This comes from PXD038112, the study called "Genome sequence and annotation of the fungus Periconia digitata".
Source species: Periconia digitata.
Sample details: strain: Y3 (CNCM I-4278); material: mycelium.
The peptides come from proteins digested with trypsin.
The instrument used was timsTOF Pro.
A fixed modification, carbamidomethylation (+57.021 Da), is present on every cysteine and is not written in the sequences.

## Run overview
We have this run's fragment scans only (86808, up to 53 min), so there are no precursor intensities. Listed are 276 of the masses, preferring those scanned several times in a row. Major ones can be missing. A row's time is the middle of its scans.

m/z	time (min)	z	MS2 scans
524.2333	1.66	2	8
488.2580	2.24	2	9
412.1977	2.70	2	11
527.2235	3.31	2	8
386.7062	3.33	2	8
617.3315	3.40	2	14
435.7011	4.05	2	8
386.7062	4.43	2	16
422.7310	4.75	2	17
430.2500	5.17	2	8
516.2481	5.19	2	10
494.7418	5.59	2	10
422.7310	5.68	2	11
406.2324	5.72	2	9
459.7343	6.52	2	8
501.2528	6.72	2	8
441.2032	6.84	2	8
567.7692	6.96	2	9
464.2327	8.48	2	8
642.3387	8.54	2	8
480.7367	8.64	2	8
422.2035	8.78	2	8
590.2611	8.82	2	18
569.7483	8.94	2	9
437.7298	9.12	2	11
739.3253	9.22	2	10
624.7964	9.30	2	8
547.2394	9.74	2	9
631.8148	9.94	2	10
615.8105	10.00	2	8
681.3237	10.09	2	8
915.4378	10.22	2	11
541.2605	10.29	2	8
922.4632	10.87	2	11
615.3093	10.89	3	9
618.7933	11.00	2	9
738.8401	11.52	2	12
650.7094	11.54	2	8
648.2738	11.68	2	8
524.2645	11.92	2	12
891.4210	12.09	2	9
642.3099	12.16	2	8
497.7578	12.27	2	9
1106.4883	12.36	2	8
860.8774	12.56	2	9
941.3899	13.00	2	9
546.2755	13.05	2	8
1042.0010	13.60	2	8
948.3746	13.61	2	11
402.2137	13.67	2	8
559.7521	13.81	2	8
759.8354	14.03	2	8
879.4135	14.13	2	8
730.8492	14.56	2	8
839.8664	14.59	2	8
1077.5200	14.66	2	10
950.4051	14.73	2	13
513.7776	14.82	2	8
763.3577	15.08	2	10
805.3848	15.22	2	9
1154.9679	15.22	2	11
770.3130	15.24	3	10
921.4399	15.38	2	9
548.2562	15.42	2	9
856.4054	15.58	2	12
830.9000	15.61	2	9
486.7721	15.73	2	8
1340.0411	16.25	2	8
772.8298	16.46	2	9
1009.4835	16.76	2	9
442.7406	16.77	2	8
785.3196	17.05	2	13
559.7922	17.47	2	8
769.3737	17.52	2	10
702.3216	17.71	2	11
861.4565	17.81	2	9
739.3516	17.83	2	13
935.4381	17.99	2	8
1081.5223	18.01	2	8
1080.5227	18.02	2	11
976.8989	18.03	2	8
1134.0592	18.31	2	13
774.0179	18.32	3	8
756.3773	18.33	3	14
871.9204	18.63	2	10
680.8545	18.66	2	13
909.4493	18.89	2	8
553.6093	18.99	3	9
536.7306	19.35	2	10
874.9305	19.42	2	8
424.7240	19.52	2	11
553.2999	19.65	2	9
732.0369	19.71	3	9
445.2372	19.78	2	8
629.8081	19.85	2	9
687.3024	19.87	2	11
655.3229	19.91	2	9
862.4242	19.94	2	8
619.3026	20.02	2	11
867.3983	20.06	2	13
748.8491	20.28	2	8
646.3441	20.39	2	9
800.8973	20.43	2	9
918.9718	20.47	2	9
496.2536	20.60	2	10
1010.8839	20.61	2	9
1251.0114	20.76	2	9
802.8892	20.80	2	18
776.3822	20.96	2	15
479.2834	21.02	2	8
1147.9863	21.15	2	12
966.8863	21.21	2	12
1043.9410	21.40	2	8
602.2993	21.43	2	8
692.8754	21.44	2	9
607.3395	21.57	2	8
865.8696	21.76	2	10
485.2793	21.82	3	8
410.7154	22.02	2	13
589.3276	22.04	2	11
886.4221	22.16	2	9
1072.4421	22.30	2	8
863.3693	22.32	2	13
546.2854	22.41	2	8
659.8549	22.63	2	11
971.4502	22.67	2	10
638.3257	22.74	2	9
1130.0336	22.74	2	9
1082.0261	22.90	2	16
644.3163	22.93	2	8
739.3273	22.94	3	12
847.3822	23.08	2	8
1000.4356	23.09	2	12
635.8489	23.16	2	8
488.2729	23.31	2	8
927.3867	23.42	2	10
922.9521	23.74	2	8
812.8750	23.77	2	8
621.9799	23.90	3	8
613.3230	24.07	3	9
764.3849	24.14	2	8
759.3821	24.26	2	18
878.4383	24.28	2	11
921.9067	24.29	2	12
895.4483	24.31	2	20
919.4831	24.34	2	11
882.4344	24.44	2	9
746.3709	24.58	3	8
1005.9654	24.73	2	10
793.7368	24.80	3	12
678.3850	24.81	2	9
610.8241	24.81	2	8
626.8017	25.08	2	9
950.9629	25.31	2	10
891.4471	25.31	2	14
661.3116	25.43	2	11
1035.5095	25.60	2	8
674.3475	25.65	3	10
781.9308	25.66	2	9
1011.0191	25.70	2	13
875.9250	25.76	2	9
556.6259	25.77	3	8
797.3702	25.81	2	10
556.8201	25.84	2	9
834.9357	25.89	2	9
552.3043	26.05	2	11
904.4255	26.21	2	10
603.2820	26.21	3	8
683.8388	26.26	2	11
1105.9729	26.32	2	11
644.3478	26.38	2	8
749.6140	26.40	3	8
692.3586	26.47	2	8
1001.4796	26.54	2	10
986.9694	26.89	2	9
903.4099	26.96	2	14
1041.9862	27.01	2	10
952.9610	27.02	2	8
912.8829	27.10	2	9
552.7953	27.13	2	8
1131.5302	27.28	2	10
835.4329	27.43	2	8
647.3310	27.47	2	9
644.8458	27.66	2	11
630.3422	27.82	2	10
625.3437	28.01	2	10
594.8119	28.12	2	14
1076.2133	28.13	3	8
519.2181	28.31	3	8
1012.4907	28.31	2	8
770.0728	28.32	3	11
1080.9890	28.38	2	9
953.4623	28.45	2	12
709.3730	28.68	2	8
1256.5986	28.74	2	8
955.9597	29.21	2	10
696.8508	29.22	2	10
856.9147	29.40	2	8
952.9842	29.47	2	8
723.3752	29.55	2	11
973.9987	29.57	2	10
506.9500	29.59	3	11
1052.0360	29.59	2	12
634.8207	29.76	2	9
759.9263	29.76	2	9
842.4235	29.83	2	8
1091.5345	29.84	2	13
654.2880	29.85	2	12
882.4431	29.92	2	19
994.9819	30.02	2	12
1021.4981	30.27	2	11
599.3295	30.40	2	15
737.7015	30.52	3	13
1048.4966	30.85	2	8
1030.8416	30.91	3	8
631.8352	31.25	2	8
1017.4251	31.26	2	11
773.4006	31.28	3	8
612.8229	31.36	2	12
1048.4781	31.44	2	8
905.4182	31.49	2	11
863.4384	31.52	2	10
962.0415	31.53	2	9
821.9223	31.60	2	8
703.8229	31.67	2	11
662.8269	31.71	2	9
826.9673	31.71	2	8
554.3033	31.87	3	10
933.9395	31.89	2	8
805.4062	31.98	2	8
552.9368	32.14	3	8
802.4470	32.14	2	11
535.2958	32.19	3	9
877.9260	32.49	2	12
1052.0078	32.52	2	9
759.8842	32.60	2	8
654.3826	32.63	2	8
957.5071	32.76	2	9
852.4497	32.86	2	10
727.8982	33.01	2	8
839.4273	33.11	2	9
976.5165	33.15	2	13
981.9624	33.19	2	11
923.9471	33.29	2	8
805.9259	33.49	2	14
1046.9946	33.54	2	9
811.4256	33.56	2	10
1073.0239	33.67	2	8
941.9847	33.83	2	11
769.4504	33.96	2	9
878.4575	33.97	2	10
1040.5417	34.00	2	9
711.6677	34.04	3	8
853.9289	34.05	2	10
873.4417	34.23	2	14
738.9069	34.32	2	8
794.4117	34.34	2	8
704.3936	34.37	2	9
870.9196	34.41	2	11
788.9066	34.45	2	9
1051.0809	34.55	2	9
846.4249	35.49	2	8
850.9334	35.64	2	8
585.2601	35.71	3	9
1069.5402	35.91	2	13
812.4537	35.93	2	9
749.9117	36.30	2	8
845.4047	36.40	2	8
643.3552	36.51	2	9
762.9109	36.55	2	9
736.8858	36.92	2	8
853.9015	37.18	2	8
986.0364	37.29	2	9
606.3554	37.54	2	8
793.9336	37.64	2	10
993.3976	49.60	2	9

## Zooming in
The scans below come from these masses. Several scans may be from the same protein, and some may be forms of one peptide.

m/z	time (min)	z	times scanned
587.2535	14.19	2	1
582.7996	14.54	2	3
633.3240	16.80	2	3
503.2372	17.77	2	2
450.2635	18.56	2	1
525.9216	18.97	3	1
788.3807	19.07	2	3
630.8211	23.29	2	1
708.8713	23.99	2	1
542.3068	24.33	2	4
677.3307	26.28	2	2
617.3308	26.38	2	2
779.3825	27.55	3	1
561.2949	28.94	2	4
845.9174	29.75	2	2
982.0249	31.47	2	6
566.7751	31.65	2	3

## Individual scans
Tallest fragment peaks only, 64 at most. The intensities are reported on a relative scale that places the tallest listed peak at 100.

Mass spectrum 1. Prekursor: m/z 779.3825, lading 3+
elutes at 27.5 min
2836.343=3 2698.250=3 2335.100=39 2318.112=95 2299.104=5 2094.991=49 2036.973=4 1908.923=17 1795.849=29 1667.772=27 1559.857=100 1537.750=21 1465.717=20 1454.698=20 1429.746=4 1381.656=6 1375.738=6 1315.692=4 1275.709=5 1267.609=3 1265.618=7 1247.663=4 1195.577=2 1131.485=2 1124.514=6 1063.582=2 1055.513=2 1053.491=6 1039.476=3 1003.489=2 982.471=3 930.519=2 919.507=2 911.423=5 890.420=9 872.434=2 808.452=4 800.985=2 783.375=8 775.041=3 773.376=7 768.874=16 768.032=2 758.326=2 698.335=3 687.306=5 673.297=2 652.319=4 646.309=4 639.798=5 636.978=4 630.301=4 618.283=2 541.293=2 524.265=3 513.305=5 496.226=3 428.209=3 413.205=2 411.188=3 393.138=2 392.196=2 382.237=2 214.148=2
Peak assignments: 2094.991: y22 | 1795.849: y19 | 1667.772: y18 | 1465.717: y16 | 1908.923: y20 | 768.874: y17^2 | 783.375: y8 | 773.376: precursor-H2O^3 | 1265.618: b13-H2O | 1124.514: b11-NH3 | 1053.491: y11 | 911.423: y9 | 646.309: y7 | 652.319: b6-NH3 | 524.265: b5-NH3 | 1039.476: y22-NH3^2 | 982.471: y10 | 411.188: b4-NH3 | 428.209: b4 | 541.293: b5 | 1195.577: y13 | 392.196: y8^2
Sequence: QIGELQMAAQAAAAAQHGPSSNGK (99%)
Protein: Putative transcription factor kapC (PDIGIT_LOCUS13564, A0A9W4UP82)

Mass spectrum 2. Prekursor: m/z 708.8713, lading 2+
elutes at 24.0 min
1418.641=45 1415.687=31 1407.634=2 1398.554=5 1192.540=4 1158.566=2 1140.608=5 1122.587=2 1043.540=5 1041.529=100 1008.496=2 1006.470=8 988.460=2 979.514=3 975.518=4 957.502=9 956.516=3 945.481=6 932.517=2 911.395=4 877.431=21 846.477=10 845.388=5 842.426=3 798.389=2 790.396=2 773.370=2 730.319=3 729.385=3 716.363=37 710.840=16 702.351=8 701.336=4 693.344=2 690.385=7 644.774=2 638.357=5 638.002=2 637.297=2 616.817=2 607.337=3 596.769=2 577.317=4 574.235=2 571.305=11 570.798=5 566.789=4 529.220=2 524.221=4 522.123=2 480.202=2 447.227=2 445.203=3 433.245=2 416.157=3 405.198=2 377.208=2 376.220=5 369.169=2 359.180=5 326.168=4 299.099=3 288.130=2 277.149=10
Peak assignments: 1041.529: y10 | 716.363: y7 | 277.149: b2 | 376.220: b3 | 570.798: y11^2 | 326.168: internal PVE | 1122.587: y11-H2O | 447.227: y4
Sequence: YIVPVEPATASNR (75%)
Protein: XRCC4 coiled-coil domain-containing protein (PDIGIT_LOCUS6902, A0A9W4UFA9), if the peptide is right

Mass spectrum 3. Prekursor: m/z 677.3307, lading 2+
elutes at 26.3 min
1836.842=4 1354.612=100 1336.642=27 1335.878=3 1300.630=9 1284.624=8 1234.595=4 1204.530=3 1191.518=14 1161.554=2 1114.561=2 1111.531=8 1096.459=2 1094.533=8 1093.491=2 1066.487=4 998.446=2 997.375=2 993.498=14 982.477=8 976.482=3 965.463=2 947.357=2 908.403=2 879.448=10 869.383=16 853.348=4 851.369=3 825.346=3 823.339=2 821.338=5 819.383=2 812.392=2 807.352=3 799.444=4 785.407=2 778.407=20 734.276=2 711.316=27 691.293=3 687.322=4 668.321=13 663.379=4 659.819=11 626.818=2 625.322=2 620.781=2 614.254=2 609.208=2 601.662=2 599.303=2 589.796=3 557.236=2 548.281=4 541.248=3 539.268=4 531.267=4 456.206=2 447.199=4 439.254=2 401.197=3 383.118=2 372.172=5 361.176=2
Peak assignments: 778.407: y6 | 993.498: y8 | 668.321: precursor-H2O^2 | 879.448: y7 | 1094.533: y9 | 1066.487: b10 | 539.268: y9-NH3^2 | 1234.595: y11-H2O | 663.379: y5 | 589.796: y10-NH3^2 | 976.482: y8-NH3 | 691.293: b7 | 361.176: b4 | 626.818: y11^2 | 1161.554: b11-H2O
Sequence: TGTTNTDDFLIR (99%)
Protein: Alpha-aminoadipate reductase (PDIGIT_LOCUS1654, A0A9W4U6L3)

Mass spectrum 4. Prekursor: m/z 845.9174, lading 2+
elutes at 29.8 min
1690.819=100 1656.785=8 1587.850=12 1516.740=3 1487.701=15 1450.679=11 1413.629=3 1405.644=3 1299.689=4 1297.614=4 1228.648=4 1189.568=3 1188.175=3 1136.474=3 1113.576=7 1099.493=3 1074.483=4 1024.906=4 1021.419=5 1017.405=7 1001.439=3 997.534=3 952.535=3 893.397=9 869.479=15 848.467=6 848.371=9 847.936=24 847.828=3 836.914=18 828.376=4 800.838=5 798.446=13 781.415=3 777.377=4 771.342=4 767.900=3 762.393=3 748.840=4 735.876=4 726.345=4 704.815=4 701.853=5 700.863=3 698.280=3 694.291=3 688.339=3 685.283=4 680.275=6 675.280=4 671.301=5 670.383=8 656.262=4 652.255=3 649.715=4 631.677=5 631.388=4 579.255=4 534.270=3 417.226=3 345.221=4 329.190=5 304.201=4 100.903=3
Peak assignments: 1690.819: precursor | 836.914: precursor-H2O^2 | 869.479: y8 | 798.446: y7 | 893.397: b9 | 670.383: y6 | 345.221: y3 | 1136.474: b11 | 997.534: y9 | 781.415: y7-NH3 | 694.291: b7
Sequence: GFSSSIDQAQDPIGLR (90%)
Protein: Alpha-aminoadipate reductase (PDIGIT_LOCUS1654, A0A9W4U6L3)

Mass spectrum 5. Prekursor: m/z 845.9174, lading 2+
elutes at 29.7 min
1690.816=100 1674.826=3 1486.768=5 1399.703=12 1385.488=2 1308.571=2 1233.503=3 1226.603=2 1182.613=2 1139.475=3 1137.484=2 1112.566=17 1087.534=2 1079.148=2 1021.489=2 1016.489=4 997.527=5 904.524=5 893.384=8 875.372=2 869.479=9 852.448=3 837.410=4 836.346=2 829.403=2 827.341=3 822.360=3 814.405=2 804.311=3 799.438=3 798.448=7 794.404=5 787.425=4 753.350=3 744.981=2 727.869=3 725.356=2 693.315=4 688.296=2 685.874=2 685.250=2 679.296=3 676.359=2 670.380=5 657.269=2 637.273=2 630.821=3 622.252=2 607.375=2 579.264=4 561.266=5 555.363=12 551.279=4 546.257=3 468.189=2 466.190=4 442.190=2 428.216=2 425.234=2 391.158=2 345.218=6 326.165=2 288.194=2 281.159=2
Same precursor as scan 4 and at about the same time. Shared peaks include that scan's b9, y3, y6, y7, y8 and y9.
Peak assignments: 1112.566: y10 | 555.363: y5 | 1399.703: y13 | 869.479: y8 | 893.384: b9 | 798.448: y7 | 345.218: y3 | 1486.768: y14 | 670.380: y6 | 997.527: y9 | 561.266: b6-H2O | 551.279: a6 | 466.190: b5 | 837.410: precursor-NH3^2 | 579.264: b6 | 822.360: b8 | 852.448: y8-NH3 | 875.372: b9-H2O
Sequence: GFSSSIDQAQDPIGLR (99%)
Protein: Alpha-aminoadipate reductase (PDIGIT_LOCUS1654, A0A9W4U6L3)

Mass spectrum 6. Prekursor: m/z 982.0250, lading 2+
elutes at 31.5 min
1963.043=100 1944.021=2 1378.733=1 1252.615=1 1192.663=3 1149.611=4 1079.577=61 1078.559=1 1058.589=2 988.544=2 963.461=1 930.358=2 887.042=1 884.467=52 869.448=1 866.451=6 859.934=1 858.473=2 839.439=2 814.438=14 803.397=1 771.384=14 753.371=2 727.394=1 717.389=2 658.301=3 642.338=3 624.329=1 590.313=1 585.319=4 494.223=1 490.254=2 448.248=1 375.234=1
Peak assignments: 1963.043: precursor | 1079.577: y11 | 884.467: b8 | 814.438: y8 | 771.384: b7 | 866.451: b8-H2O | 1149.611: b11 | 585.319: b5 | 1192.663: y12 | 642.338: b6 | 717.389: y7 | 753.371: b7-H2O | 490.254: y4 | 1378.733: y14 | 624.329: b6-H2O | 1078.559: b10 | 375.234: y3 | 859.934: y17-H2O^2
Sequence: LLETQGEIPPAPAGVDLSR (99%)
Protein: Putative transcription factor kapC (PDIGIT_LOCUS13564, A0A9W4UP82)

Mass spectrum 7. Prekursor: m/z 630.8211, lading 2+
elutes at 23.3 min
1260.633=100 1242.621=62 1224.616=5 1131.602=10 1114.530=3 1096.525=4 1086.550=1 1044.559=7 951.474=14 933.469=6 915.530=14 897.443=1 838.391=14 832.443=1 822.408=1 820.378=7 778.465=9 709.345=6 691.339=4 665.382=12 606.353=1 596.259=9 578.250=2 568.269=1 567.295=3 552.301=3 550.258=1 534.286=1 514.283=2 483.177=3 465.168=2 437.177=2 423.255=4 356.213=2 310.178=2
Peak assignments: 1260.633: precursor | 951.474: b8 | 838.391: b7 | 915.530: y7 | 665.382: y5 | 1131.602: y9 | 596.259: b5 | 778.465: y6 | 820.378: b7-H2O | 1044.559: y8 | 709.345: b6 | 933.469: b8-H2O | 423.255: y3 | 1096.525: b9-H2O | 691.339: b6-H2O | 552.301: y4 | 483.177: b4 | 1114.530: b9 | 310.178: y2 | 356.213: internal LLE | 465.168: b4-H2O | 578.250: b5-H2O | 514.283: y8-NH3^2 | 568.269: a5 | 534.286: y4-H2O
Sequence: ESEHLLELYK (99%)
Protein: Putative transcription factor kapC (PDIGIT_LOCUS13564, A0A9W4UP82)

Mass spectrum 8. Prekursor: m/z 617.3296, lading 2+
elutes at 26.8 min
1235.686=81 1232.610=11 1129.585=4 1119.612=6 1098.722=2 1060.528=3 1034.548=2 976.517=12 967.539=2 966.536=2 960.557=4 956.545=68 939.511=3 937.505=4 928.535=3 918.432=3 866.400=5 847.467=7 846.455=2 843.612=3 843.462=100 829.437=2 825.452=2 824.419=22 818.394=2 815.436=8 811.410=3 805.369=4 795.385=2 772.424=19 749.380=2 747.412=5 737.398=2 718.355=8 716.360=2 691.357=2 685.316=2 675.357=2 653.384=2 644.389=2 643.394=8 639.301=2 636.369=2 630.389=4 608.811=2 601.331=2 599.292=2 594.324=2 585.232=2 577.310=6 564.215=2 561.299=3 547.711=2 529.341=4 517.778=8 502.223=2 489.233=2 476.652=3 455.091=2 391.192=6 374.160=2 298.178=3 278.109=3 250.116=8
Peak assignments: 843.462: y7 | 956.545: y8 | 772.424: y6 | 643.394: y5 | 250.116: a2 | 391.192: b3 | 1119.612: y9 | 529.341: y4 | 278.109: b2 | 939.511: y8-NH3 | 608.811: precursor-NH3^2 | 825.452: y7-H2O | 818.394: b7
Sequence: NYIAENLQLR (99%)
Protein: Alpha-aminoadipate reductase (PDIGIT_LOCUS1654, A0A9W4U6L3)

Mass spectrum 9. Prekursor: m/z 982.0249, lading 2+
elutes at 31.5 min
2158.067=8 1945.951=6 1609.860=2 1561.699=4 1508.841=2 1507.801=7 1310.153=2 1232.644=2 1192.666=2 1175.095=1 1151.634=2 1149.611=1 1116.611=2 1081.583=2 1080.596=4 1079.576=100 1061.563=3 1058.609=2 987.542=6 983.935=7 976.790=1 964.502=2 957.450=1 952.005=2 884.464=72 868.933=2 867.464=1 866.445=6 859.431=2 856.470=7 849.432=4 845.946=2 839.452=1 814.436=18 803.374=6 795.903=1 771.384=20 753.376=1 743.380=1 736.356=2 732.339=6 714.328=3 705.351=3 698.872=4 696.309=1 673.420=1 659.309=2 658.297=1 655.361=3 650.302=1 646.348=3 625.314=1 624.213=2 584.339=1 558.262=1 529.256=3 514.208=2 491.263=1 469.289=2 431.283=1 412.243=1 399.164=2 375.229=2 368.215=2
The same precursor as scan 6 and at about the same time. Recurring here: that scan's b7, b8, b11, y3, y8, y11 and y12.
Peak assignments: 1079.576: y11 | 884.464: b8 | 771.384: b7 | 814.436: y8 | 856.470: a8 | 866.445: b8-H2O | 646.348: y6 | 964.502: b9-NH3 | 375.229: y3 | 1192.666: y12 | 868.933: y17^2 | 1149.611: b11 | 625.314: b6-NH3 | 753.376: b7-H2O | 795.903: y16-NH3^2 | 867.464: y9-H2O
Sequence: LLETQGEIPPAPAGVDLSR (90%)
Protein: Putative transcription factor kapC (PDIGIT_LOCUS13564, A0A9W4UP82)

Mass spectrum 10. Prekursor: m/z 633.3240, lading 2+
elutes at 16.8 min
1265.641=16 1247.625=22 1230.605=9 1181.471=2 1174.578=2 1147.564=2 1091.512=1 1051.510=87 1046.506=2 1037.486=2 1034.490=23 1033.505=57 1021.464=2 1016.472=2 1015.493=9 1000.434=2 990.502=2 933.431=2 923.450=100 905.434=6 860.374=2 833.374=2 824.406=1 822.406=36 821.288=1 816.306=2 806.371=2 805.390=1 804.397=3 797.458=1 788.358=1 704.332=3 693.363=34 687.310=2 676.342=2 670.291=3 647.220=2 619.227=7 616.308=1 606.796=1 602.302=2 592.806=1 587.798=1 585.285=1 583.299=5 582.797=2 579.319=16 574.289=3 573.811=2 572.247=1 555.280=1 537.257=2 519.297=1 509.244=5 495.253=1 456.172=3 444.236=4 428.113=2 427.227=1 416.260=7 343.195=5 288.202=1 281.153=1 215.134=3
Peak assignments: 923.450: y7 | 1051.510: y8 | 1033.505: y8-H2O | 822.406: y6 | 693.363: y5 | 1034.490: y8-NH3 | 1265.641: precursor | 579.319: y4 | 416.260: y3 | 905.434: y7-H2O | 343.195: b3 | 444.236: b4 | 574.289: y9-NH3^2 | 670.291: b6-NH3 | 804.397: y6-H2O | 215.134: b2 | 582.797: y9^2 | 676.342: y5-NH3 | 1147.564: y9-NH3 | 288.202: y2 | 555.280: b5-H2O
Sequence: TLQTENYQLR (99%)
Protein: Putative transcription factor kapC (PDIGIT_LOCUS13564, A0A9W4UP82)

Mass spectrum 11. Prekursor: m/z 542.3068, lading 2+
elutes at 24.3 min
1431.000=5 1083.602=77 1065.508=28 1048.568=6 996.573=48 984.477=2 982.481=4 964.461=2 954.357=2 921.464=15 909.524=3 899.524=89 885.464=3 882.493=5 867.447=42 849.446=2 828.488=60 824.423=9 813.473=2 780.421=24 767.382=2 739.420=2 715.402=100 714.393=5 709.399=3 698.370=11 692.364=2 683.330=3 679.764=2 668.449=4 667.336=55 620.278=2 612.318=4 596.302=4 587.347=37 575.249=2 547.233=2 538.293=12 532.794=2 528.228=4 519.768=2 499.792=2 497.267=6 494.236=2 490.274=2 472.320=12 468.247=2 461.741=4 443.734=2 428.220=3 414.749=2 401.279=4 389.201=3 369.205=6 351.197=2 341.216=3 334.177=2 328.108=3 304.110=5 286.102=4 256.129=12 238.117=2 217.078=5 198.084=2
Peak assignments: 715.402: y6 | 899.524: y8 | 1083.602: precursor | 828.488: y7 | 996.573: y9 | 587.347: y5 | 256.129: b3 | 472.320: y4 | 497.267: b5 | 882.493: y8-NH3 | 596.302: internal PALQDA | 683.330: b7 | 414.749: y7^2 | 351.197: b4-H2O | 238.117: b3-H2O | 490.274: y9-NH3^2
Sequence: SPALQDAIIR (99%)
Protein: Uncharacterized protein (PDIGIT_LOCUS12237, A0A9W4XSJ8)

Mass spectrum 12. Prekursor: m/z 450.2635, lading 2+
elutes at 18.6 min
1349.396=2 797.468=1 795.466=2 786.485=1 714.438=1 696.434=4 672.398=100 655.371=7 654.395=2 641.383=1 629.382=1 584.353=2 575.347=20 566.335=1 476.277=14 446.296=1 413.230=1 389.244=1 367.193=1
Peak assignments: no ion series assigned
Sequence: unidentified

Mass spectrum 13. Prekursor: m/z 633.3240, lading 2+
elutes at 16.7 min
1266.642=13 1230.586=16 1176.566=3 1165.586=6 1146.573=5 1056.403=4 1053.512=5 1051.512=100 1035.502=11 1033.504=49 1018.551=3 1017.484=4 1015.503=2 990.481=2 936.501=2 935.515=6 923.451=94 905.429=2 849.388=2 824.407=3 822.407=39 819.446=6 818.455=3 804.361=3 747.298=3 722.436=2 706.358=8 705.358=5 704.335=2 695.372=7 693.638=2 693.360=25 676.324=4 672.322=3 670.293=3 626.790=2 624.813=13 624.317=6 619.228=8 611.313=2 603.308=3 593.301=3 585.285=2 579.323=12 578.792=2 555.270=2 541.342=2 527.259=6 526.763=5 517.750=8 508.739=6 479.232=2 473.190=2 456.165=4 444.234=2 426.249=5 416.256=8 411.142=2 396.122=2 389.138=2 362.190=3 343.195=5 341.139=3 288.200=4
The same precursor as scan 10 and at about the same time. Shared peaks include scan 10's b4, y2, y3, y4, y5, y6, y7 and y8.
Peak assignments: 1051.512: y8 | 923.451: y7 | 1033.504: y8-H2O | 822.407: y6 | 693.360: y5 | 624.813: precursor-NH3^2 | 579.323: y4 | 416.256: y3 | 517.750: y8-NH3^2 | 624.317: precursor-H2O^2 | 343.195: b3 | 1146.573: y9-H2O | 288.200: y2 | 676.324: y5-NH3 | 670.293: b6-NH3 | 555.270: b5-H2O | 444.234: b4 | 905.429: y7-H2O
Sequence: TLQTENYQLR (99%)
Protein: Putative transcription factor kapC (PDIGIT_LOCUS13564, A0A9W4UP82)

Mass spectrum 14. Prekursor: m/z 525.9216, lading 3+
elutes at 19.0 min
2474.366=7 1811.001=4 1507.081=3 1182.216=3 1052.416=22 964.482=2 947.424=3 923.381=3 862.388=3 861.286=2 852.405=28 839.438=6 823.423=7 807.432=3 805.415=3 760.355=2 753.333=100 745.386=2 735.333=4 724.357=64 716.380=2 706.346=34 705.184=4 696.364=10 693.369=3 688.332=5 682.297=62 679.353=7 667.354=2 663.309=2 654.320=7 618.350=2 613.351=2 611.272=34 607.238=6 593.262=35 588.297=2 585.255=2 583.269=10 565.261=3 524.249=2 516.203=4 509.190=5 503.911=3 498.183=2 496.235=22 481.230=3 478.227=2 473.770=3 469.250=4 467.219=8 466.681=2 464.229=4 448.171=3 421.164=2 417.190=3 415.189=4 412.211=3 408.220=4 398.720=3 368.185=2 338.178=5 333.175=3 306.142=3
Peak assignments: 753.333: y7 | 724.357: b7 | 682.297: y6 | 593.262: b6-H2O | 706.346: b7-H2O | 611.272: b6 | 852.405: y8 | 496.235: y4 | 696.364: a7 | 467.219: b4 | 823.423: b8 | 338.178: b3 | 735.333: y7-H2O | 412.211: b8^2 | 805.415: b8-H2O | 306.142: b6^2 | 333.175: y3 | 478.227: y4-H2O | 524.249: b5 | 421.164: internal AGEY
Sequence: HSIEGSLVAGEYADK (99%)
Protein: Putative transcription factor kapC (PDIGIT_LOCUS13564, A0A9W4UP82)

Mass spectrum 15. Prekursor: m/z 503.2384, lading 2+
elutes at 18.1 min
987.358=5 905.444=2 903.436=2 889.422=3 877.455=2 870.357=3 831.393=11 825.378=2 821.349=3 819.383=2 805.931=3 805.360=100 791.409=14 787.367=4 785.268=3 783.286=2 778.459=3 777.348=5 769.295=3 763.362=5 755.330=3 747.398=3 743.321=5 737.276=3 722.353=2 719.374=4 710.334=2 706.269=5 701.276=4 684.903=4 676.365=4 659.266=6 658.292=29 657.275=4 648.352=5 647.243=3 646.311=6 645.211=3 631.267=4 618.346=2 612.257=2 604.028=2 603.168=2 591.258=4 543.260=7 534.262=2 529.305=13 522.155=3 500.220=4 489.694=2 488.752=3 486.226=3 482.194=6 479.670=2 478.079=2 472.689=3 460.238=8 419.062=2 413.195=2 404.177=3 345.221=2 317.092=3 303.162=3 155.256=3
Peak assignments: no ion series assigned
Sequence: not identified

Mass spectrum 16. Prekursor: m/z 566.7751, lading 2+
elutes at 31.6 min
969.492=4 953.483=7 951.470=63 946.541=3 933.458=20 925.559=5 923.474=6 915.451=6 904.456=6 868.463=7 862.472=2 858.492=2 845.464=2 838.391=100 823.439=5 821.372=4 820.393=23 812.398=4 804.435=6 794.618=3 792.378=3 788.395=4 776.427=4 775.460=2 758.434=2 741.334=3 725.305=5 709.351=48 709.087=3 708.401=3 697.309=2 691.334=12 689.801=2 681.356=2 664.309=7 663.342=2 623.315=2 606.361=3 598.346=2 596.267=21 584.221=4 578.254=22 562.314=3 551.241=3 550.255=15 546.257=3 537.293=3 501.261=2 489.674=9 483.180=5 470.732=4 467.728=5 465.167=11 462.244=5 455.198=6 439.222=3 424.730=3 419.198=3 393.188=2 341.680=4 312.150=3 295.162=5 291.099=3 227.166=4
Against scan 7, this peptide measures about 128.09 Da lighter. Shared peaks include scan 7's b4, b5, b6, b7 and b8. Shifted by that mass: that scan's y3 to 295.162 (y2 here), y5 to 537.293 (y4 here).
Peak assignments: 838.391: b7 | 951.470: b8 | 709.351: b6 | 820.393: b7-H2O | 578.254: b5-H2O | 596.267: b5 | 933.458: b8-H2O | 691.334: b6-H2O | 465.167: b4-H2O | 923.474: a8 | 295.162: y2 | 483.180: b4 | 537.293: y4 | 681.356: a6
Sequence: ESEHLLELY (98%)
Protein: Putative transcription factor kapC (PDIGIT_LOCUS13564, A0A9W4UP82)

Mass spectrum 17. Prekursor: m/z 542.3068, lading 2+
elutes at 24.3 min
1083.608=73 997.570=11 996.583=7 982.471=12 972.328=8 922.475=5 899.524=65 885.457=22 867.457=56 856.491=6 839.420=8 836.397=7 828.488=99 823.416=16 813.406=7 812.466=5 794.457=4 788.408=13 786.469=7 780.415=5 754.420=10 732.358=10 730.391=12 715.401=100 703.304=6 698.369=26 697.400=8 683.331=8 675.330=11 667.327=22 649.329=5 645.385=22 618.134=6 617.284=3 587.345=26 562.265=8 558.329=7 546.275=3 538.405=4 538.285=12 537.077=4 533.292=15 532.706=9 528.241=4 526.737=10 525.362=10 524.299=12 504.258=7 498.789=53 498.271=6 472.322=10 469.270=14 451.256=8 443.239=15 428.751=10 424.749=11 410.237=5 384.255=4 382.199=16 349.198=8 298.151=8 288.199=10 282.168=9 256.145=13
Same precursor as scan 11 and at about the same time. Recurring here: scan 11's b7, y4, y5, y6, y7, y8 and y9.
Peak assignments: 715.401: y6 | 828.488: y7 | 1083.608: precursor | 899.524: y8 | 498.789: y9^2 | 698.369: y6-NH3 | 587.345: y5 | 533.292: precursor-H2O^2 | 288.199: y2 | 472.322: y4 | 349.198: y6-H2O^2 | 683.331: b7 | 697.400: y6-H2O | 996.583: y9 | 410.237: internal PALQ | 384.255: y3-NH3
Sequence: SPALQDAIIR (99%)
Protein: Uncharacterized protein (PDIGIT_LOCUS12237, A0A9W4XSJ8)

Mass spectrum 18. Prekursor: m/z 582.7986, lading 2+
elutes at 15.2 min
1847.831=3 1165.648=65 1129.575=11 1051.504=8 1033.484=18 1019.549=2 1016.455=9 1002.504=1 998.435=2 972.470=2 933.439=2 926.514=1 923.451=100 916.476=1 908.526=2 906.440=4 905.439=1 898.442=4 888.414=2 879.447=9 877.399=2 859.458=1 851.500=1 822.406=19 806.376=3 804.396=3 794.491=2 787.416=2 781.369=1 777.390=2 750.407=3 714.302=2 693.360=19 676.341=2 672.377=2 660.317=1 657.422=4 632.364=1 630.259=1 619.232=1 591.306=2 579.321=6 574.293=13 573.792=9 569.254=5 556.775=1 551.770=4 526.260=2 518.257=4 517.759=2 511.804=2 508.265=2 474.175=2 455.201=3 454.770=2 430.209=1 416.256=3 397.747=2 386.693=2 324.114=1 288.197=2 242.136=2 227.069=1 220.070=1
Against scan 10, the neutral mass is about 101.05 Da lighter. Shared peaks include that scan's y2, y3, y4, y5, y6, y7 and y8.
Peak assignments: 923.451: y7 | 693.360: y5 | 822.406: y6 | 1033.484: y8-H2O | 574.293: precursor-NH3^2 | 573.792: precursor-H2O^2 | 1051.504: y8 | 579.321: y4 | 569.254: b5-NH3 | 906.440: y7-NH3 | 416.256: y3 | 804.396: y6-H2O | 288.197: y2 | 526.260: y8^2 | 877.399: b7 | 676.341: y5-NH3 | 972.470: b8-H2O | 905.439: y7-H2O
Sequence: LQTENYQLR (99%)
Protein: Putative transcription factor kapC (PDIGIT_LOCUS13564, A0A9W4UP82)

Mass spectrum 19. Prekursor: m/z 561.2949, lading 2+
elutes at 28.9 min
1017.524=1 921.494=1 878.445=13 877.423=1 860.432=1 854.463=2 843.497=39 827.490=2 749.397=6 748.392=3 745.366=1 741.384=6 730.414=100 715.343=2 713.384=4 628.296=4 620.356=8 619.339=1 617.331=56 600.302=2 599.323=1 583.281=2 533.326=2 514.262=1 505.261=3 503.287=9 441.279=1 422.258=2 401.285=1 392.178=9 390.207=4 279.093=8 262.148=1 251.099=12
Peak assignments: 730.414: y6 | 617.331: y5 | 843.497: y7 | 251.099: a2 | 503.287: y4 | 392.178: b3 | 279.093: b2 | 390.207: y3 | 713.384: y6-NH3 | 505.261: b4 | 600.302: y5-NH3 | 262.148: y2 | 599.323: y5-H2O
Sequence: DYIINLQSR (99%)
Protein: Putative transcription factor kapC (PDIGIT_LOCUS13564, A0A9W4UP82)

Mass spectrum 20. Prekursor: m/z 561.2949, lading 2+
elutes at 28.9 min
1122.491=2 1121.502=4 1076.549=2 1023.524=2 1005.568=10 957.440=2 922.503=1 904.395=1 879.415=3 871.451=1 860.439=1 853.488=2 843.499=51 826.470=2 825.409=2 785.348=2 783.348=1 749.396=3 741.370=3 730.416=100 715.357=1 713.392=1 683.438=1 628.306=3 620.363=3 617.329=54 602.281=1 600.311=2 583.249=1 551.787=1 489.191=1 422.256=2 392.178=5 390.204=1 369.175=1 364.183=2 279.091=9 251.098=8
The same precursor as scan 19 and at about the same time. Recurring here: that scan's b2, b3, y3, y5, y6 and y7.
Peak assignments: 730.416: y6 | 617.329: y5 | 843.499: y7 | 279.091: b2 | 251.098: a2 | 392.178: b3 | 826.470: y7-NH3 | 600.311: y5-NH3 | 422.256: y7^2 | 364.183: a3 | 390.204: y3 | 715.357: b6-NH3 | 713.392: y6-NH3 | 602.281: b5-NH3 | 860.439: b7
Sequence: DYIINLQSR (99%)
Protein: Putative transcription factor kapC (PDIGIT_LOCUS13564, A0A9W4UP82)

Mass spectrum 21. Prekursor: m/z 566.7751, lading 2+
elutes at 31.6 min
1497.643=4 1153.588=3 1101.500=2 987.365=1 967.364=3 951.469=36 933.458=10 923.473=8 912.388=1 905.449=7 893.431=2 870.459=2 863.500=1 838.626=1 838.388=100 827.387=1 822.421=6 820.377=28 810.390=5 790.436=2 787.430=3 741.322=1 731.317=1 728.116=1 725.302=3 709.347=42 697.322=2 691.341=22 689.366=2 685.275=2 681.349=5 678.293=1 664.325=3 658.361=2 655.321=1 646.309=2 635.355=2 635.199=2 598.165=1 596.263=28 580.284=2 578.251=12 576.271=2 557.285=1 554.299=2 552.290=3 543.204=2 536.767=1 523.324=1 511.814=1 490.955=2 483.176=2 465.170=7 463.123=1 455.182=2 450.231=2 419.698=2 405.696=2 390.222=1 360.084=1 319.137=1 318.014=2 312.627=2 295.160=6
Same precursor as scan 16 and at about the same time. The peaks in common include scan 16's b4, b5, b6, b7, b8 and y2.
Peak assignments: 838.388: b7 | 709.347: b6 | 951.469: b8 | 596.263: b5 | 820.377: b7-H2O | 691.341: b6-H2O | 578.251: b5-H2O | 933.458: b8-H2O | 923.473: a8 | 465.170: b4-H2O | 295.160: y2 | 681.349: a6 | 810.390: a7 | 787.430: y6 | 419.698: b7^2 | 483.176: b4 | 455.182: a4
Sequence: ESEHLLELY (99%)
Protein: Putative transcription factor kapC (PDIGIT_LOCUS13564, A0A9W4UP82)

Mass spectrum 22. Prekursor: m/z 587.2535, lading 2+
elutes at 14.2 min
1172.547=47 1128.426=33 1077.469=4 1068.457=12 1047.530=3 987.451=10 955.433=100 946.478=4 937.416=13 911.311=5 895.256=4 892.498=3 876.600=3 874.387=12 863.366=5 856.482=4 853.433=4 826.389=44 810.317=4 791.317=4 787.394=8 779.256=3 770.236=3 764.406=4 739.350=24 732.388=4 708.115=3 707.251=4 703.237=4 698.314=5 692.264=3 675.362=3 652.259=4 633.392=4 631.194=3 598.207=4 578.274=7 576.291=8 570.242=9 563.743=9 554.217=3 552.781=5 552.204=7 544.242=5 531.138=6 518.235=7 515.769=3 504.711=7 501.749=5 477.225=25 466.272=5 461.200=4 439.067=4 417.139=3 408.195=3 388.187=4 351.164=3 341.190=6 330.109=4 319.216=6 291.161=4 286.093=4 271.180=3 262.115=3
Peak assignments: 955.433: y9 | 826.389: y8 | 477.225: y5 | 739.350: y7 | 937.416: y9-H2O | 1068.457: y10-H2O | 576.291: y6 | 330.109: b3-H2O | 388.187: y4-H2O | 598.207: b5 | 291.161: y3 | 417.139: b4-H2O
Sequence: SMESYVADGSK (99%)
Protein: Alpha-aminoadipate reductase (PDIGIT_LOCUS1654, A0A9W4U6L3)

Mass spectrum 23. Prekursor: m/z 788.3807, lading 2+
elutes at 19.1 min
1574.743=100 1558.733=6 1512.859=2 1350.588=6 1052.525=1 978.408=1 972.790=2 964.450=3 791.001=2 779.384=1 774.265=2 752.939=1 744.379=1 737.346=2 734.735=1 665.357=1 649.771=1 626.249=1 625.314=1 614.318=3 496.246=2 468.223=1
Peak assignments: 496.246: y4 | 779.384: precursor-H2O^2 | 1052.525: y10
Sequence: HSIEGSLVAGEYADK (60%)
Protein: Putative transcription factor kapC (PDIGIT_LOCUS13564, A0A9W4UP82), if the peptide is right

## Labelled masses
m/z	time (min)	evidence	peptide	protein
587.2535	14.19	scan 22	SMESYVADGSK	Alpha-aminoadipate reductase (A0A9W4U6L3)
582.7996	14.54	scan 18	LQTENYQLR	Putative transcription factor kapC (A0A9W4UP82)
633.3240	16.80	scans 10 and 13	TLQTENYQLR	Putative transcription factor kapC (A0A9W4UP82)
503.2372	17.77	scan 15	not assigned	-
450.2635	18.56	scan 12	not assigned	-
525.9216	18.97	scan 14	HSIEGSLVAGEYADK	Putative transcription factor kapC (A0A9W4UP82)
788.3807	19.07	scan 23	HSIEGSLVAGEYADK (uncertain)	Putative transcription factor kapC (A0A9W4UP82), if the peptide is right
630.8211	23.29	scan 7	ESEHLLELYK	Putative transcription factor kapC (A0A9W4UP82)
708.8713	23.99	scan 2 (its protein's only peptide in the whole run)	YIVPVEPATASNR (uncertain)	XRCC4 coiled-coil domain-containing protein (A0A9W4UFA9), if the peptide is right (rests on one peptide)
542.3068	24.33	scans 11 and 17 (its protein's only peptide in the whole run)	SPALQDAIIR	Uncharacterized protein (A0A9W4XSJ8) (rests on one peptide)
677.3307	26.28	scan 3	TGTTNTDDFLIR	Alpha-aminoadipate reductase (A0A9W4U6L3)
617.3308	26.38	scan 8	NYIAENLQLR	Alpha-aminoadipate reductase (A0A9W4U6L3)
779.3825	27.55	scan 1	QIGELQMAAQAAAAAQHGPSSNGK	Putative transcription factor kapC (A0A9W4UP82)
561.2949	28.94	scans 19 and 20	DYIINLQSR	Putative transcription factor kapC (A0A9W4UP82)
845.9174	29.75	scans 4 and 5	GFSSSIDQAQDPIGLR	Alpha-aminoadipate reductase (A0A9W4U6L3)
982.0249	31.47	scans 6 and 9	LLETQGEIPPAPAGVDLSR	Putative transcription factor kapC (A0A9W4UP82)
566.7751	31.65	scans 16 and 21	ESEHLLELY	Putative transcription factor kapC (A0A9W4UP82)

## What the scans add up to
- Scans 1, 6, 7, 9, 10, 13, 14, 16, 18, 19, 20 and 21: 8 peptides of Putative transcription factor kapC (PDIGIT_LOCUS13564, A0A9W4UP82). These scans cover residues 135-182 and 220-258 of its 277 residues. Scan 23 may belong here too.
- Scans 3, 4, 5, 8 and 22: 4 peptides of Alpha-aminoadipate reductase (PDIGIT_LOCUS1654, A0A9W4U6L3). These scans cover residues 272-281, 830-845, 1096-1107 and 1187-1197 of its 1300 residues.